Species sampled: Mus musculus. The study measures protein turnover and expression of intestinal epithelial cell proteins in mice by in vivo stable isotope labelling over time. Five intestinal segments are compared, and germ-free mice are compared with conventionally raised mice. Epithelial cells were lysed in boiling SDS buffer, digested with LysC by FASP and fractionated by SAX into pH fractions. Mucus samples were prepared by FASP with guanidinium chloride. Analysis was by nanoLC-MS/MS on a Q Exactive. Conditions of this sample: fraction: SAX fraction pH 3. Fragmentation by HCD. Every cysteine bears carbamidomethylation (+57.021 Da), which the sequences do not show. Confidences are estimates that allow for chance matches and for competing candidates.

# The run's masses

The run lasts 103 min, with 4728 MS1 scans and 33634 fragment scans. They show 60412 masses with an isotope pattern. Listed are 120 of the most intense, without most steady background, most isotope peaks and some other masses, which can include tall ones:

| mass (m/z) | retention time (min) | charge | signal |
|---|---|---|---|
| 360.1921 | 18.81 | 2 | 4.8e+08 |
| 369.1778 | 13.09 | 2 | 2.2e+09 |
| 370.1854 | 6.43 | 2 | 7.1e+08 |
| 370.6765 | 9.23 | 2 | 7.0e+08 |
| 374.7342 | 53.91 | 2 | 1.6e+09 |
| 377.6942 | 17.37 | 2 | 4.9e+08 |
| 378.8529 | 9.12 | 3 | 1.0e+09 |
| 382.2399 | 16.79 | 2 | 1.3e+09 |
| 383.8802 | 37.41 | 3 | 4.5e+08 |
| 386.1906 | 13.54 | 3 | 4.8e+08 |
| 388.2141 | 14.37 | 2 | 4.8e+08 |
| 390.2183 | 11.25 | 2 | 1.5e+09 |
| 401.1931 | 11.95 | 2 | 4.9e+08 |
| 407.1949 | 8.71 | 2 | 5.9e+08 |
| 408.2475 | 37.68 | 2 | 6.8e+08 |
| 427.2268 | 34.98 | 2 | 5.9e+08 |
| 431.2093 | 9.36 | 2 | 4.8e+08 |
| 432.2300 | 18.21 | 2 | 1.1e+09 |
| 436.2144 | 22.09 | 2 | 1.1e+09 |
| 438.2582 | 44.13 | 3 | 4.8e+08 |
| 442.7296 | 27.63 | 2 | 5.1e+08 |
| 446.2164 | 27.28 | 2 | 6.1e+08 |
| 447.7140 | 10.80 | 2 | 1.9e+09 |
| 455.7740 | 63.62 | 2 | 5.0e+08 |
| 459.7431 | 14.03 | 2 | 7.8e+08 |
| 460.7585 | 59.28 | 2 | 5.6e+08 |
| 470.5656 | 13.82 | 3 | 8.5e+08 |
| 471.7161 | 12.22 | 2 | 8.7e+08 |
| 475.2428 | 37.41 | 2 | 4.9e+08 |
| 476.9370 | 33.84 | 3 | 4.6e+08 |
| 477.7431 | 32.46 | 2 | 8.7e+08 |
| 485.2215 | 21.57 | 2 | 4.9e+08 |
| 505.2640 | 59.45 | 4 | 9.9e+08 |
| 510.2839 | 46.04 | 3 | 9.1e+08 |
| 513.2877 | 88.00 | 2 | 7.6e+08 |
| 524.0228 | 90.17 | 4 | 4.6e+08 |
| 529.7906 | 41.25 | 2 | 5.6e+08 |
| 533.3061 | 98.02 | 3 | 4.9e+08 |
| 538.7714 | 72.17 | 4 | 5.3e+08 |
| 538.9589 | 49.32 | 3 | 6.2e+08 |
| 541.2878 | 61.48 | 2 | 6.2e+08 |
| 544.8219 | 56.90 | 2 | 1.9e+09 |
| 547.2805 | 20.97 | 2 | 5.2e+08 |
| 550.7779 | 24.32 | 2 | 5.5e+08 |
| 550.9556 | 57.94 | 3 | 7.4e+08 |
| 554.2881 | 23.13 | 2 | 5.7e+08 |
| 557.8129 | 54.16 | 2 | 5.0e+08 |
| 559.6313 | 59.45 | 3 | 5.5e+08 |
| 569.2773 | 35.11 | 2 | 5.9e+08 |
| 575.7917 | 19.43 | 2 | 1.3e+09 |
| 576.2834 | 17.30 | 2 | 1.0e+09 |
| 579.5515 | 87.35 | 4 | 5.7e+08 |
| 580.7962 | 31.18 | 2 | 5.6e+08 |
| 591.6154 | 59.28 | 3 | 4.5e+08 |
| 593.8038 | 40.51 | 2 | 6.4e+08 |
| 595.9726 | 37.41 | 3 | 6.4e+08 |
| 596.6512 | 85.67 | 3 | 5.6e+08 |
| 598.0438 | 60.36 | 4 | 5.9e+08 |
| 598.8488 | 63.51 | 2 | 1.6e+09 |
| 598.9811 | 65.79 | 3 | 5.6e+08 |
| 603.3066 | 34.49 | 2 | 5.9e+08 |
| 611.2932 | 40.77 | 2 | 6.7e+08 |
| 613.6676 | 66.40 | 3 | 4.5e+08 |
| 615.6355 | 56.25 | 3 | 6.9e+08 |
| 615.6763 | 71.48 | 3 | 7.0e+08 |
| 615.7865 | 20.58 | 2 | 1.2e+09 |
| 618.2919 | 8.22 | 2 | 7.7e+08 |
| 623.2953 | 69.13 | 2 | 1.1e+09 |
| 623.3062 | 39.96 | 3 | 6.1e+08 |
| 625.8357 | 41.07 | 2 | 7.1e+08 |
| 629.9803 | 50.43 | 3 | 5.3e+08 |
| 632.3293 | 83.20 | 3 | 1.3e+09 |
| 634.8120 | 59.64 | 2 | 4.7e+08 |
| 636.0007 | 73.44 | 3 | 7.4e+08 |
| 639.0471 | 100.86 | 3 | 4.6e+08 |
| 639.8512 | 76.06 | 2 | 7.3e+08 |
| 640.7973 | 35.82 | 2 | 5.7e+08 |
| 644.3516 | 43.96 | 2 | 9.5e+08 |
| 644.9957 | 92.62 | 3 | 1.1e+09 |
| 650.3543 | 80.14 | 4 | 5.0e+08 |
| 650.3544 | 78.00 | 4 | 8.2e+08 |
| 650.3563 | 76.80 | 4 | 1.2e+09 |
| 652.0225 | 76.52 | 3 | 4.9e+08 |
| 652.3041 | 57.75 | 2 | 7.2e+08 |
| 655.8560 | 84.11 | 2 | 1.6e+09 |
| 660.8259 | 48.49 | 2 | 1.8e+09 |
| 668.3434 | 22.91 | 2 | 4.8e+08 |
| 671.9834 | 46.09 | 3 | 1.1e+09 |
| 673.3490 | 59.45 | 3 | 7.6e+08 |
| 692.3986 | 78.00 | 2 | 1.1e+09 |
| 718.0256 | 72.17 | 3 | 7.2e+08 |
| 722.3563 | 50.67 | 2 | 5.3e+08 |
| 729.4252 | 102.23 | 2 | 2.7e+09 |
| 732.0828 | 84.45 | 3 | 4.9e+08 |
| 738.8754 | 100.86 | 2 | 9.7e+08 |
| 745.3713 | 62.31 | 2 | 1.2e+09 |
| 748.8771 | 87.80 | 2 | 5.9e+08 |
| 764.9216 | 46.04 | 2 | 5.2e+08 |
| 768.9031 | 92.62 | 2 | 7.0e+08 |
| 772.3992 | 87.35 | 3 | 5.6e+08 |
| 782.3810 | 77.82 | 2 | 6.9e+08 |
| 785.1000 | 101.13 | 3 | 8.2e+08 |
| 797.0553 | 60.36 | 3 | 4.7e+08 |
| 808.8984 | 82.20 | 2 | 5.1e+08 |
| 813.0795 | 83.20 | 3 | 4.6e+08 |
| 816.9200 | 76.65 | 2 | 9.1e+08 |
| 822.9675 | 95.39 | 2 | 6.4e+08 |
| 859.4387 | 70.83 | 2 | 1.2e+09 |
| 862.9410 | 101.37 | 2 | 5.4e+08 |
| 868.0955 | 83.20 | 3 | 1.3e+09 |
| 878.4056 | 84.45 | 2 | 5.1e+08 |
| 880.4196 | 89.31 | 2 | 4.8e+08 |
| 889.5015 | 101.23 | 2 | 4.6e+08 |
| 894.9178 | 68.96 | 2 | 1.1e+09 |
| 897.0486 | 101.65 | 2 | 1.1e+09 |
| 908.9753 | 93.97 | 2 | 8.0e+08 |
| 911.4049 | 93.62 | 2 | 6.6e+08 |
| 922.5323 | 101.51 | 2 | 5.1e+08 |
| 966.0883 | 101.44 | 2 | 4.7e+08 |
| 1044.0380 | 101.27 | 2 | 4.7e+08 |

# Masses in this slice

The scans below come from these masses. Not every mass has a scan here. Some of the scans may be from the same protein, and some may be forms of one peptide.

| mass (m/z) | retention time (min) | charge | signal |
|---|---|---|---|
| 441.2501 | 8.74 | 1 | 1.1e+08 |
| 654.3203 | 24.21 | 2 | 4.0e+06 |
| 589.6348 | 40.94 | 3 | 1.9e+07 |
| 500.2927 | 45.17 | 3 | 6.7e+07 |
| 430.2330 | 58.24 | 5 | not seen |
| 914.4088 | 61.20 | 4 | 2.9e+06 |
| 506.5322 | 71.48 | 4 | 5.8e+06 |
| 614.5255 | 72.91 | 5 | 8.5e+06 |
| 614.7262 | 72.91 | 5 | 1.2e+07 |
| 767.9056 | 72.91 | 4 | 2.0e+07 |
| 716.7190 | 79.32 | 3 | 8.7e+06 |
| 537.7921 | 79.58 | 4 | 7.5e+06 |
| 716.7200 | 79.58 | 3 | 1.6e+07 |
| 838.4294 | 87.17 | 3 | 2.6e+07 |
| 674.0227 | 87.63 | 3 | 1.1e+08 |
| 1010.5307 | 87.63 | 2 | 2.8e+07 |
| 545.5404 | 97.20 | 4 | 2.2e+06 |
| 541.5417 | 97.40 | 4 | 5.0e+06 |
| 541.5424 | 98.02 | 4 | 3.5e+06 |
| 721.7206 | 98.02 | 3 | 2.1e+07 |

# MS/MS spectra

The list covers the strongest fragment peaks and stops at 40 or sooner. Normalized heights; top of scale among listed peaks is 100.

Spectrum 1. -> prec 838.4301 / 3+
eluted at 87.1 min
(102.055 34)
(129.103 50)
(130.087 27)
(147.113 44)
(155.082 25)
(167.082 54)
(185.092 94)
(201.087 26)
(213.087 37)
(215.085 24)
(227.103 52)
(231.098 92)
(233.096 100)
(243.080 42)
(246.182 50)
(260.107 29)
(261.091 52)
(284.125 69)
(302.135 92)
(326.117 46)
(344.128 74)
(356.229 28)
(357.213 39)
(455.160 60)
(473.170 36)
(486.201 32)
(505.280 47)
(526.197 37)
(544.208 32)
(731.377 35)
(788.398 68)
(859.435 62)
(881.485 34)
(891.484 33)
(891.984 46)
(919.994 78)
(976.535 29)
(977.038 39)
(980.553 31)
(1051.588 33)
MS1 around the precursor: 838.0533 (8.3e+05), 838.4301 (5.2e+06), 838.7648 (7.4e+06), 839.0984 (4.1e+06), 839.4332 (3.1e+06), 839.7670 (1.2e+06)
Labelled peaks: 147.113 [y1]; 246.182 [y2]; 505.280 [y4]; 731.377 [y6]; 788.398 [y7]; 859.435 [y8]; 891.484 [y17++]; 919.994 [y18++]; 976.535 [y19++]; 261.091 [b2]; 129.103 [y1-H2O]; 130.087 [y1-NH3]; 356.229 [y3-H2O]; 357.213 [y3-NH3]; 243.080 [b2-H2O]; 344.128 [b3-H2O]; 473.170 [b4-H2O]; 544.208 [b5-H2O]; 102.055 [a1]; 233.096 [a2]; 155.082 [internal GP]; 201.087 [internal EA]; 213.087 [internal TE-H2O]; 227.103 [internal PE]; 231.098 [internal TE]; 260.107 [internal MQ]; 284.125 [internal GPE]; 302.135 [internal TEA]; 486.201 [internal PEMQ]; 891.984 [y17++ M+1]; 977.038 [y19++ M+1]
Hits:
* EMTEALGPGTIRDLAVAGPEMQVK, fairly high, 90%

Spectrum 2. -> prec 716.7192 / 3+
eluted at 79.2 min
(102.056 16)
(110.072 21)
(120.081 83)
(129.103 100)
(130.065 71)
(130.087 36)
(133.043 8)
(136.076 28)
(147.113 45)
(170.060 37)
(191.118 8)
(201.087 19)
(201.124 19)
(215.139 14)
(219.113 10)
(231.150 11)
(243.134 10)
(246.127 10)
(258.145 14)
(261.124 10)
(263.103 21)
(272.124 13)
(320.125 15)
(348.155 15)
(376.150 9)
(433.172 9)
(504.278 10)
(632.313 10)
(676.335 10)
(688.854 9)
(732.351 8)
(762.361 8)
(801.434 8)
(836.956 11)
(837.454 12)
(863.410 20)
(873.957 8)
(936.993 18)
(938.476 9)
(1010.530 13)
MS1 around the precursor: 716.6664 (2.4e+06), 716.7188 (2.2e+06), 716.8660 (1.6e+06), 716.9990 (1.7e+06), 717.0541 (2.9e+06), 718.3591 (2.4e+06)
Labelled peaks: 147.113 [y1]; 504.278 [y5]; 801.434 [y15++]; 836.956 [y16++]; 936.993 [y18++]; 1010.530 [y19++]; 129.103 [y1-H2O]; 130.087 [y1-NH3]; 272.124 [internal AEA]; 348.155 [internal FAE]; 102.056 [immonium E]; 120.081 [immonium F]; 837.454 [y16++ M+1]
Hits:
* KFAEAFEAIPRALAENSGVK, fairly high, 90%

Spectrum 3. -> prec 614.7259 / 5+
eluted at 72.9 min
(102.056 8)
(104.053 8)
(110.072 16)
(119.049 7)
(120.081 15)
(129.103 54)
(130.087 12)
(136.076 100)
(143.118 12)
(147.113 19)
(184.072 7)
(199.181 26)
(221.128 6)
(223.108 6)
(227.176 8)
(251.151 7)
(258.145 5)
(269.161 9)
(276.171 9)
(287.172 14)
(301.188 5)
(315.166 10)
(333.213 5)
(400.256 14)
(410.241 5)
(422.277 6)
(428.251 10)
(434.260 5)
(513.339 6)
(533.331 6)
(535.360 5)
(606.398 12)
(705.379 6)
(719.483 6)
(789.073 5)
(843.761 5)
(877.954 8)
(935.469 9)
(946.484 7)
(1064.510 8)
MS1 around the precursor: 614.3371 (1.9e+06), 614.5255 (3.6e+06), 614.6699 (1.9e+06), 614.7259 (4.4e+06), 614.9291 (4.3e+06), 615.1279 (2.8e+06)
Labelled peaks: 147.113 [y1]; 333.213 [y3]; 434.260 [y4]; 533.331 [y5]; 705.379 [y7]; 935.469 [y9]; 1064.510 [y10]; 877.954 [y16++]; 946.484 [y17++]; 789.073 [y22+++]; 227.176 [b2]; 428.251 [b5]; 129.103 [y1-H2O]; 130.087 [y1-NH3]; 410.241 [b5-H2O]; 199.181 [a2]; 400.256 [a5]; 251.151 [internal LH]; 258.145 [internal KE]; 276.171 [internal FK]; 315.166 [internal LGSG]; 102.056 [immonium E]; 104.053 [immonium M]; 110.072 [immonium H]; 120.081 [immonium F]; 136.076 [immonium Y]
Hits:
* ILGSGIYSSSVLHGMVFKKETEGDVTSVK isolated at M+1, fairly high, 90%

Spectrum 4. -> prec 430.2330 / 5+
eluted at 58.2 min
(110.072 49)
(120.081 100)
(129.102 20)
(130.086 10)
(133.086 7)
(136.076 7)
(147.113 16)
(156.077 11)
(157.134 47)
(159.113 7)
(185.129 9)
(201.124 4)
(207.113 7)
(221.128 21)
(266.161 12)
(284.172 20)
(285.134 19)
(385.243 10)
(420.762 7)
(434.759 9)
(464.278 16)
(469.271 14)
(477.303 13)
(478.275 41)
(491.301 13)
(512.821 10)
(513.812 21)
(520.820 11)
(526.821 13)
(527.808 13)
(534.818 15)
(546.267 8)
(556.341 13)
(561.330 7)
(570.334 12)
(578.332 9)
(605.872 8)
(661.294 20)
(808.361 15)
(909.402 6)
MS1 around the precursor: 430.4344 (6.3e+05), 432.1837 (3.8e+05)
Labelled peaks: 147.113 [y1]; 284.172 [y2]; 546.267 [y4]; 661.294 [y5]; 808.361 [y6]; 909.402 [y7]; 185.129 [b2]; 491.301 [b10++]; 526.821 [b11++]; 570.334 [b12++]; 129.102 [y1-H2O]; 130.086 [y1-NH3]; 266.161 [y2-H2O]; 561.330 [b12-H2O++]; 157.134 [a2]; 201.124 [internal VT]; 285.134 [internal FH]; 110.072 [immonium H]; 120.081 [immonium F]
Hits:
* AIASRVRGAVASVTFDDFHK, high, 99%

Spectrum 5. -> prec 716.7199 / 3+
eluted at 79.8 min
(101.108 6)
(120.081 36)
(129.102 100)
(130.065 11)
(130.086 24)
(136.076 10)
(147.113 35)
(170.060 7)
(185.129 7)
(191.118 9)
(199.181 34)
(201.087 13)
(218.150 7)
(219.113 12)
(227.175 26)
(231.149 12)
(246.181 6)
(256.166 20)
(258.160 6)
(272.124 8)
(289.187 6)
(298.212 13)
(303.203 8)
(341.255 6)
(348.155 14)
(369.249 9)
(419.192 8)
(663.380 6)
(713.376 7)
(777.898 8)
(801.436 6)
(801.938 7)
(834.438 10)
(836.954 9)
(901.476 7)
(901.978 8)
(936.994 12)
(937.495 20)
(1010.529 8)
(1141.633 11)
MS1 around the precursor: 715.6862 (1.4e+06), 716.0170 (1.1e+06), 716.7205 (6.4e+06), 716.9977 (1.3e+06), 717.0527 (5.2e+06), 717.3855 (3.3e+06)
Same precursor as scan 2. Recurring here: that scan's y1, y15++, y16++, y18++ and y19++.
Labelled peaks: 147.113 [y1]; 246.181 [y2]; 303.203 [y3]; 1141.633 [y11]; 663.380 [y13++]; 801.436 [y15++]; 836.954 [y16++]; 901.476 [y17++]; 936.994 [y18++]; 1010.529 [y19++]; 129.102 [y1-H2O]; 130.086 [y1-NH3]; 258.160 [b2-H2O]; 101.108 [a1]; 256.166 [internal ALA]; 272.124 [internal AEA]; 348.155 [internal FAE]; 419.192 [internal FAEA]; 120.081 [immonium F]; 801.938 [y15++ M+1]; 901.978 [y17++ M+1]; 937.495 [y18++ M+1]
Hits:
* KFAEAFEAIPRALAENSGVK, high, 99%

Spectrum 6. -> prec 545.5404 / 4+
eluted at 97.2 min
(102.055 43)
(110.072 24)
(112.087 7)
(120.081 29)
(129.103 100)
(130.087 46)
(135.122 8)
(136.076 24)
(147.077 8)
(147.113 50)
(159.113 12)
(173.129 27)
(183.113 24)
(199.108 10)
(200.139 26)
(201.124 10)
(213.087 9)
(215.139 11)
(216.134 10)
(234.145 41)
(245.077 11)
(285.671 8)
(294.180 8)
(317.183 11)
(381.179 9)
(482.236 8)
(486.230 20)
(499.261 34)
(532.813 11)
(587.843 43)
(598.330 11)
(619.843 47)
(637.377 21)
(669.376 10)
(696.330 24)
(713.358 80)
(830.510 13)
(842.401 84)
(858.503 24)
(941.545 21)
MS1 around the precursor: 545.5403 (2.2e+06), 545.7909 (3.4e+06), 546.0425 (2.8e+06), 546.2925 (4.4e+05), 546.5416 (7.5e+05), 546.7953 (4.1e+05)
Labelled peaks: 147.113 [y1]; 234.145 [y2]; 381.179 [y3]; 532.813 [y9++]; 619.843 [y11++]; 669.376 [y12++]; 499.261 [b4]; 598.330 [b5]; 713.358 [b6]; 842.401 [b7]; 129.103 [y1-H2O]; 130.087 [y1-NH3]; 216.134 [y2-H2O]; 317.183 [y3-CH4SO]; 587.843 [y11-CH4SO++]; 637.377 [y12-CH4SO++]; 482.236 [b4-NH3]; 696.330 [b6-NH3]; 200.139 [a2]; 173.129 [internal SL-CO]; 183.113 [internal SL-H2O]; 201.124 [internal SL]; 245.077 [internal DE]; 486.230 [internal RDVD]; 102.055 [immonium E]; 112.087 [immonium R-NH3]
Hits:
* NLRDVDEVSSLLRTSIM(+15.99)SK, high, 99%

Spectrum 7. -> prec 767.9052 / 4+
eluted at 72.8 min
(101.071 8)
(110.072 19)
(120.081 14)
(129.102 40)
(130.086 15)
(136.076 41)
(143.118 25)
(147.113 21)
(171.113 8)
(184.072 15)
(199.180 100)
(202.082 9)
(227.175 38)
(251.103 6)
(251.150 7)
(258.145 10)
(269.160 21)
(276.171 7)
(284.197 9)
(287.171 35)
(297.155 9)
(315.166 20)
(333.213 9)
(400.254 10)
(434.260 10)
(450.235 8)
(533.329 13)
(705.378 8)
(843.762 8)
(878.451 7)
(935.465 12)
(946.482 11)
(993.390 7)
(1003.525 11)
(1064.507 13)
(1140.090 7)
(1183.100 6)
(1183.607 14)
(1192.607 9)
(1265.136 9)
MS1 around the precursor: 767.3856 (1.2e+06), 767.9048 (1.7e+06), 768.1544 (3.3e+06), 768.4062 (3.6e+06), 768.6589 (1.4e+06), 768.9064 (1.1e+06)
Labelled peaks: 147.113 [y1]; 333.213 [y3]; 434.260 [y4]; 533.329 [y5]; 705.378 [y7]; 935.465 [y9]; 1064.507 [y10]; 1192.607 [y11]; 946.482 [y17++]; 1183.100 [y22++]; 227.175 [b2]; 284.197 [b3]; 878.451 [b9]; 129.102 [y1-H2O]; 130.086 [y1-NH3]; 199.180 [a2]; 143.118 [internal LG-CO]; 171.113 [internal LG]; 184.072 [internal GSG-H2O]; 202.082 [internal GSG]; 251.103 [internal YS]; 251.150 [internal LH]; 258.145 [internal KE]; 276.171 [internal FK]; 315.166 [internal LGSG]; 110.072 [immonium H]; 120.081 [immonium F]; 136.076 [immonium Y]; 1183.607 [y22++ M+1]
Hits:
* ILGSGIYSSSVLHGMVFKKETEGDVTSVK, fairly high, 90%

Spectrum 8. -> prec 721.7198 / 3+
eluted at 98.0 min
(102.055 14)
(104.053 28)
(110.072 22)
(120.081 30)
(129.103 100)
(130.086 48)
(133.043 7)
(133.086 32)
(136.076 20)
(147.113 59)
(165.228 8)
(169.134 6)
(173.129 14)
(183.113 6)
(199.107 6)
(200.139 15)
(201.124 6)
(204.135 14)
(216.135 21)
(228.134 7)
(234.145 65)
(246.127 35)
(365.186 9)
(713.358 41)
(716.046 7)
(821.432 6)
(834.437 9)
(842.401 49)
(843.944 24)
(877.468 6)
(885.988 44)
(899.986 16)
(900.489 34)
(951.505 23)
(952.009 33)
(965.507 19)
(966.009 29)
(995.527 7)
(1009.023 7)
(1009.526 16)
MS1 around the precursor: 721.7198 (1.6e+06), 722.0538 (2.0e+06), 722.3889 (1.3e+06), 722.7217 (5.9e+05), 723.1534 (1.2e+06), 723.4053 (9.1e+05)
Relative to scan 6, this peptide measures about 15.99 Da lighter. Shared peaks include that scan's b6, b7, y1 and y2. Moved by the same mass: that scan's y3 to 365.186.
Labelled peaks: 147.113 [y1]; 234.145 [y2]; 365.186 [y3]; 228.134 [b2]; 713.358 [b6]; 842.401 [b7]; 899.986 [b16++]; 965.507 [b17++]; 1009.023 [b18++]; 129.103 [y1-H2O]; 130.086 [y1-NH3]; 216.135 [y2-H2O]; 834.437 [b15-H2O++]; 200.139 [a2]; 716.046 [parent-NH3+++]; 173.129 [internal SL-CO]; 183.113 [internal SL-H2O]; 201.124 [internal SL]; 102.055 [immonium E]; 104.053 [immonium M]; 900.489 [b16++ M+1]; 966.009 [b17++ M+1]; 1009.526 [b18++ M+1]
Hits:
* NLRDVDEVSSLLRTSIMSK, fairly high, 90%

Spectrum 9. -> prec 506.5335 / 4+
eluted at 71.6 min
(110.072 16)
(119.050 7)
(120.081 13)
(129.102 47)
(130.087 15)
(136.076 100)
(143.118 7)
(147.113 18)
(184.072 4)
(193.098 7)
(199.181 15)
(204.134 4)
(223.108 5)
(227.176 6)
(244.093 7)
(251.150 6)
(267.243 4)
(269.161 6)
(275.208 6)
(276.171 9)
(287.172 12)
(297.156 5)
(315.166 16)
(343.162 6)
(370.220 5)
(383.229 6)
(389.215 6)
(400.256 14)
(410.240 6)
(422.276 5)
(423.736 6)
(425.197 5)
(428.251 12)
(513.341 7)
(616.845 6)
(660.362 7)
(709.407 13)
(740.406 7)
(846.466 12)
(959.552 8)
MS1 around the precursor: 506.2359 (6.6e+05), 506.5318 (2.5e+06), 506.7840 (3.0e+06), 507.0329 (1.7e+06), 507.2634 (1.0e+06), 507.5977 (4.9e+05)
Relative to scan 7, this peptide measures about 1045.49 Da lighter. Shared peaks include scan 7's b2 and y1. Moved by the same mass, divided by the ion's charge: scan 7's y17++ to 423.736 (y7++ here), y22++ to 660.362 (y12++ here).
Labelled peaks: 147.113 [y1]; 275.208 [y2]; 422.276 [y3]; 709.407 [y6]; 846.466 [y7]; 423.736 [y7++]; 959.552 [y8]; 616.845 [y11++]; 660.362 [y12++]; 227.176 [b2]; 428.251 [b5]; 129.102 [y1-H2O]; 130.087 [y1-NH3]; 410.240 [b5-H2O]; 199.181 [a2]; 400.256 [a5]; 251.150 [internal LH]; 276.171 [internal FK]; 315.166 [internal LGSG]; 425.197 [internal HGMV]; 110.072 [immonium H]; 120.081 [immonium F]; 136.076 [immonium Y]
Hits:
* ILGSGIYSSSVLHGMVFKK, high, 99%

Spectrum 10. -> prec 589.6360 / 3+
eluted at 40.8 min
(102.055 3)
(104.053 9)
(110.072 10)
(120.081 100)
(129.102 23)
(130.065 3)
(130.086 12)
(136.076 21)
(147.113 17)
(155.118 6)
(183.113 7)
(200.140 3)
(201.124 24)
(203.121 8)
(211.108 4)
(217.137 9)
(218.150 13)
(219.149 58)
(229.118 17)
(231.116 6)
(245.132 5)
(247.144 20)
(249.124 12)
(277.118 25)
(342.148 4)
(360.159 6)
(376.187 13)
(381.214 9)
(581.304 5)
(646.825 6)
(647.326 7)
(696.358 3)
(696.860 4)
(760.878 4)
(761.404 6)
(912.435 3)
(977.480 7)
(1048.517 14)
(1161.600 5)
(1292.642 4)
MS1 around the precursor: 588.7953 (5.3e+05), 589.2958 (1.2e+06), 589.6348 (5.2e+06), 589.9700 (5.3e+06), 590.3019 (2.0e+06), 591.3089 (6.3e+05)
Labelled peaks: 147.113 [y1]; 218.150 [y2]; 381.214 [y3]; 761.404 [y6]; 977.480 [y8]; 1048.517 [y9]; 1161.600 [y10]; 581.304 [y10++]; 1292.642 [y11]; 646.825 [y11++]; 696.358 [y12++]; 760.878 [y13++]; 247.144 [b2]; 376.187 [b3]; 129.102 [y1-H2O]; 130.086 [y1-NH3]; 200.140 [y2-H2O]; 201.124 [y2-NH3]; 219.149 [a2]; 203.121 [internal VM-CO]; 211.108 [internal EV-H2O]; 217.137 [internal ML-CO]; 229.118 [internal EV]; 231.116 [internal VM]; 245.132 [internal ML]; 249.124 [internal FE-CO]; 277.118 [internal FE]; 342.148 [internal EVM-H2O]; 360.159 [internal EVM]; 102.055 [immonium E]; 104.053 [immonium M]; 110.072 [immonium H]; 120.081 [immonium F]; 136.076 [immonium Y]; 647.326 [y11++ M+1]; 696.860 [y12++ M+1]
Hits:
* VFEVMLATDRSHYAK, high, 99%

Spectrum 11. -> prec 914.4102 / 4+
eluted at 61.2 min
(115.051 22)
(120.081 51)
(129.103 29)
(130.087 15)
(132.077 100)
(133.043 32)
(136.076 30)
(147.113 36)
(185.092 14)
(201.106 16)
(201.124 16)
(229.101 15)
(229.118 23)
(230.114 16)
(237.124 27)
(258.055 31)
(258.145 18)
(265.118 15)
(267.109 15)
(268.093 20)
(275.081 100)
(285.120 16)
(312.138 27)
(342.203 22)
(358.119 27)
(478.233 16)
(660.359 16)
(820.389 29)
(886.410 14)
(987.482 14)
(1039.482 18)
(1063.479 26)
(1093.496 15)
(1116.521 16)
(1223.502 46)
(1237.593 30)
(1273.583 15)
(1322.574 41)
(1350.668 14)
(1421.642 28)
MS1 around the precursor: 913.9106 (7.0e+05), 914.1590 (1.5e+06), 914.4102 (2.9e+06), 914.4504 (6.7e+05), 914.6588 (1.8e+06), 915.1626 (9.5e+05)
Labelled peaks: 147.113 [y1]; 660.359 [y5]; 820.389 [y6]; 1063.479 [y8]; 1223.502 [y9]; 1322.574 [y10]; 1421.642 [y11]; 275.081 [b2]; 129.103 [y1-H2O]; 130.087 [y1-NH3]; 258.055 [b2-NH3]; 358.119 [b3-H2O]; 201.106 [internal PM-CO]; 229.101 [internal PM]; 230.114 [internal TQ]; 237.124 [internal TY-CO]; 265.118 [internal TY]; 120.081 [immonium F]; 133.043 [immonium C(cam)]; 136.076 [immonium Y]
Hits:
* NCTYTQVQTRSADEPMTTFVVCNECGNRWK isolated at M+2, fairly high, 90%

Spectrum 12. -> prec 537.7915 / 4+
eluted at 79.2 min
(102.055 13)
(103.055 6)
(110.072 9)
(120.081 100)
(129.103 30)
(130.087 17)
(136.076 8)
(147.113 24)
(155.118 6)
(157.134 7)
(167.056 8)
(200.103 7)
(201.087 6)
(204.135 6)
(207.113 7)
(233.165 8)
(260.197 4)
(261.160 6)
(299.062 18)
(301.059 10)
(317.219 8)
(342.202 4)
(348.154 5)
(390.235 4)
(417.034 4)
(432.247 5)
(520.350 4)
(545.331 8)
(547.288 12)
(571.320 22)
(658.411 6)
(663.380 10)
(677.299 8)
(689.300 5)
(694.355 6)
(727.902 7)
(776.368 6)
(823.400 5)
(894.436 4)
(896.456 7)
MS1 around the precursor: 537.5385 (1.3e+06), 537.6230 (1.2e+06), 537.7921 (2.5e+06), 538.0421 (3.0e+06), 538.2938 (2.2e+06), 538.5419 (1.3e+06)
Labelled peaks: 147.113 [y1]; 390.235 [y4]; 571.320 [y11++]; 663.380 [y13++]; 727.902 [y14++]; 547.288 [b5]; 694.355 [b6]; 823.400 [b7]; 894.436 [b8]; 129.103 [y1-H2O]; 130.087 [y1-NH3]; 201.087 [internal AE]; 348.154 [internal FAE]; 102.055 [immonium E]; 120.081 [immonium F]
Hits:
* KFAEAFEAIPRALAENSGVK, fairly high, 90%

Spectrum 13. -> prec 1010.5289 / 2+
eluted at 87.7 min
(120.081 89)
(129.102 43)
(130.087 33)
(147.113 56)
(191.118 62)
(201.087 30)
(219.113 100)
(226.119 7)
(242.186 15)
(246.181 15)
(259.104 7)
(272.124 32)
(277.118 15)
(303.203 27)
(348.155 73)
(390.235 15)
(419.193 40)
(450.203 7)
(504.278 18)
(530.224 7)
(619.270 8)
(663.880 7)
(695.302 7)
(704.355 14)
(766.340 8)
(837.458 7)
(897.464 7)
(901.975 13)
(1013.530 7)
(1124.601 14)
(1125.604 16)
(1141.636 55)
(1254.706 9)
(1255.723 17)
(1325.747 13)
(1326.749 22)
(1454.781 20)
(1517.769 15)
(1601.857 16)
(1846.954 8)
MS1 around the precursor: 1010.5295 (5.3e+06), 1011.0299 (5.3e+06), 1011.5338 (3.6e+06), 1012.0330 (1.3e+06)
Relative to scan 12, this peptide measures about 128.09 Da lighter. Shared peaks include that scan's y1 and y4. Moved by the same mass: that scan's b5 to 419.193 (b4 here), b7 to 695.302 (b6 here), b8 to 766.340 (b7 here).
Labelled peaks: 147.113 [y1]; 246.181 [y2]; 303.203 [y3]; 390.235 [y4]; 504.278 [y5]; 704.355 [y7]; 1141.636 [y11]; 1254.706 [y12]; 1325.747 [y13]; 1454.781 [y14]; 1601.857 [y15]; 219.113 [b2]; 348.155 [b3]; 419.193 [b4]; 695.302 [b6]; 766.340 [b7]; 129.102 [y1-H2O]; 130.087 [y1-NH3]; 1124.601 [y11-NH3]; 191.118 [a2]; 201.087 [internal AE]; 259.104 [internal NSG]; 272.124 [internal AEA]; 277.118 [internal FE]; 120.081 [immonium F]; 1125.604 [y11-NH3 M+1]
Hits:
* FAEAFEAIPRALAENSGVK, high, 99%

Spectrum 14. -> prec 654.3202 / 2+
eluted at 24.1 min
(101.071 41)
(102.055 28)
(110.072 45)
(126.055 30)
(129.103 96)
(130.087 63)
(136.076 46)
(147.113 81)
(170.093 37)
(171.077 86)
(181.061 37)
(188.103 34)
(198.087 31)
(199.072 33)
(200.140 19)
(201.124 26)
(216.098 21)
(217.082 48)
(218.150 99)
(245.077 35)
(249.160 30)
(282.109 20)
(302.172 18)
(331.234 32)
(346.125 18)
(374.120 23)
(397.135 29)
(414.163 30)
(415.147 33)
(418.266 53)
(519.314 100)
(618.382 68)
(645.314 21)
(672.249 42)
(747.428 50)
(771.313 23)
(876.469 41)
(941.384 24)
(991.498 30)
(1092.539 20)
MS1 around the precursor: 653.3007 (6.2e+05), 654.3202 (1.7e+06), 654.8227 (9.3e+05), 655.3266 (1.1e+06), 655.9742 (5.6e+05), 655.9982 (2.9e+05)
Labelled peaks: 147.113 [y1]; 218.150 [y2]; 331.234 [y3]; 418.266 [y4]; 519.314 [y5]; 618.382 [y6]; 747.428 [y7]; 876.469 [y8]; 991.498 [y9]; 1092.539 [y10]; 216.098 [b2]; 129.103 [y1-H2O]; 130.087 [y1-NH3]; 200.140 [y2-H2O]; 201.124 [y2-NH3]; 198.087 [b2-H2O]; 199.072 [b2-NH3]; 414.163 [b4-H2O]; 415.147 [b4-NH3]; 672.249 [b6-H2O]; 771.313 [b7-H2O]; 101.071 [a1]; 188.103 [a2]; 645.314 [parent-H2O++]; 217.082 [internal TD]; 245.077 [internal DE]; 302.172 [internal TSL]; 346.125 [internal TDE]; 374.120 [internal DEE]; 102.055 [immonium E]
Hits:
* QSTDEEVTSLAK, high, 99%

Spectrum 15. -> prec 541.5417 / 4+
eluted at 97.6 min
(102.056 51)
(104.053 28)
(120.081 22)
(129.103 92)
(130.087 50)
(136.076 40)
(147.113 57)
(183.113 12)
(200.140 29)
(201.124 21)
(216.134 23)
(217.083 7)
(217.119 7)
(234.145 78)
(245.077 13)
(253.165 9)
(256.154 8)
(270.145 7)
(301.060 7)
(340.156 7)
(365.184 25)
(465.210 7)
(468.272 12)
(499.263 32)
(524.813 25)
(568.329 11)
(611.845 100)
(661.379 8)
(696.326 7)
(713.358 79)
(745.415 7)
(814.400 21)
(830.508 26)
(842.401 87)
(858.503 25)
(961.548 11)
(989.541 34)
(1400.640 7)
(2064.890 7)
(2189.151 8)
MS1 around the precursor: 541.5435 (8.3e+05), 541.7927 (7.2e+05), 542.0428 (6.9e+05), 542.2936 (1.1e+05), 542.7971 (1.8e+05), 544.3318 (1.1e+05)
Same neutral mass as scan 8, in a different charge state and at about the same time. Shared peaks include scan 8's b6, b7, y1, y2 and y3.
Labelled peaks: 147.113 [y1]; 234.145 [y2]; 365.184 [y3]; 468.272 [y8++]; 524.813 [y9++]; 568.329 [y10++]; 611.845 [y11++]; 661.379 [y12++]; 499.263 [b4]; 713.358 [b6]; 842.401 [b7]; 129.103 [y1-H2O]; 130.087 [y1-NH3]; 216.134 [y2-H2O]; 217.119 [y2-NH3]; 696.326 [b6-NH3]; 200.140 [a2]; 814.400 [a7]; 183.113 [internal SL-H2O]; 201.124 [internal SL]; 217.083 [internal DE-CO]; 245.077 [internal DE]; 102.056 [immonium E]; 104.053 [immonium M]
Hits:
* NLRDVDEVSSLLRTSIMSK, high, 99%

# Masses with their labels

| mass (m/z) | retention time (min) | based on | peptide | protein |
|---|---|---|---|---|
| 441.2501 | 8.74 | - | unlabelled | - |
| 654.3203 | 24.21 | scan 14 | QSTDEEVTSLAK | Tcea1 |
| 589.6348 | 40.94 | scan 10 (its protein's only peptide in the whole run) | VFEVMLATDRSHYAK | Pcmt1 (rests on one peptide) |
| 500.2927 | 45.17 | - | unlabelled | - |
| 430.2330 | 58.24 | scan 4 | AIASRVRGAVASVTFDDFHK | Mvp |
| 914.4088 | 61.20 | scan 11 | NCTYTQVQTRSADEPMTTFVVCNECGNRWK isolated at M+2 | Tcea1 |
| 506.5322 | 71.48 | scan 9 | ILGSGIYSSSVLHGMVFKK | Cct8 |
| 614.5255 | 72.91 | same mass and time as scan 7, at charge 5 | ILGSGIYSSSVLHGMVFKKETEGDVTSVK | Cct8 |
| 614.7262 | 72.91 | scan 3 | ILGSGIYSSSVLHGMVFKKETEGDVTSVK isolated at M+1 | Cct8 |
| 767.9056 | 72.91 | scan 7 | ILGSGIYSSSVLHGMVFKKETEGDVTSVK | Cct8 |
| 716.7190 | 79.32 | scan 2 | KFAEAFEAIPRALAENSGVK | Cct8 |
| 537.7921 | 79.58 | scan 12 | KFAEAFEAIPRALAENSGVK | Cct8 |
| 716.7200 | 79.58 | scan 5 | KFAEAFEAIPRALAENSGVK | Cct8 |
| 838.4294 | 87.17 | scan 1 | EMTEALGPGTIRDLAVAGPEMQVK | Mvp |
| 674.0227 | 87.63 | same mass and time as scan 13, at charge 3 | FAEAFEAIPRALAENSGVK | Cct8 |
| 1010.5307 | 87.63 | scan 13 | FAEAFEAIPRALAENSGVK | Cct8 |
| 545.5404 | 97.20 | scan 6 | NLRDVDEVSSLLRTSIM(+15.99)SK | Cct8 |
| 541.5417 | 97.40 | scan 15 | NLRDVDEVSSLLRTSIMSK | Cct8 |
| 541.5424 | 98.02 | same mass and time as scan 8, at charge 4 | NLRDVDEVSSLLRTSIMSK | Cct8 |
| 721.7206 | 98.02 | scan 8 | NLRDVDEVSSLLRTSIMSK | Cct8 |

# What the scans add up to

- Scans 1 and 4: 2 peptides of Major vault protein (Mvp, Q9EQK5). These scans cover residues 574-593 and 797-820 of its 861 residues.
- Scans 2, 3, 5, 6, 7, 8, 9, 12, 13 and 15: 5 peptides of T-complex protein 1 subunit theta (Cct8, P42932). These scans cover residues 153-171, 207-235 and 440-459 of its 548 residues.
- Scans 11 and 14: 2 peptides of Transcription elongation factor A protein 1 (Tcea1, P10711). These scans cover residues 56-67 and 270-299 of its 301 residues.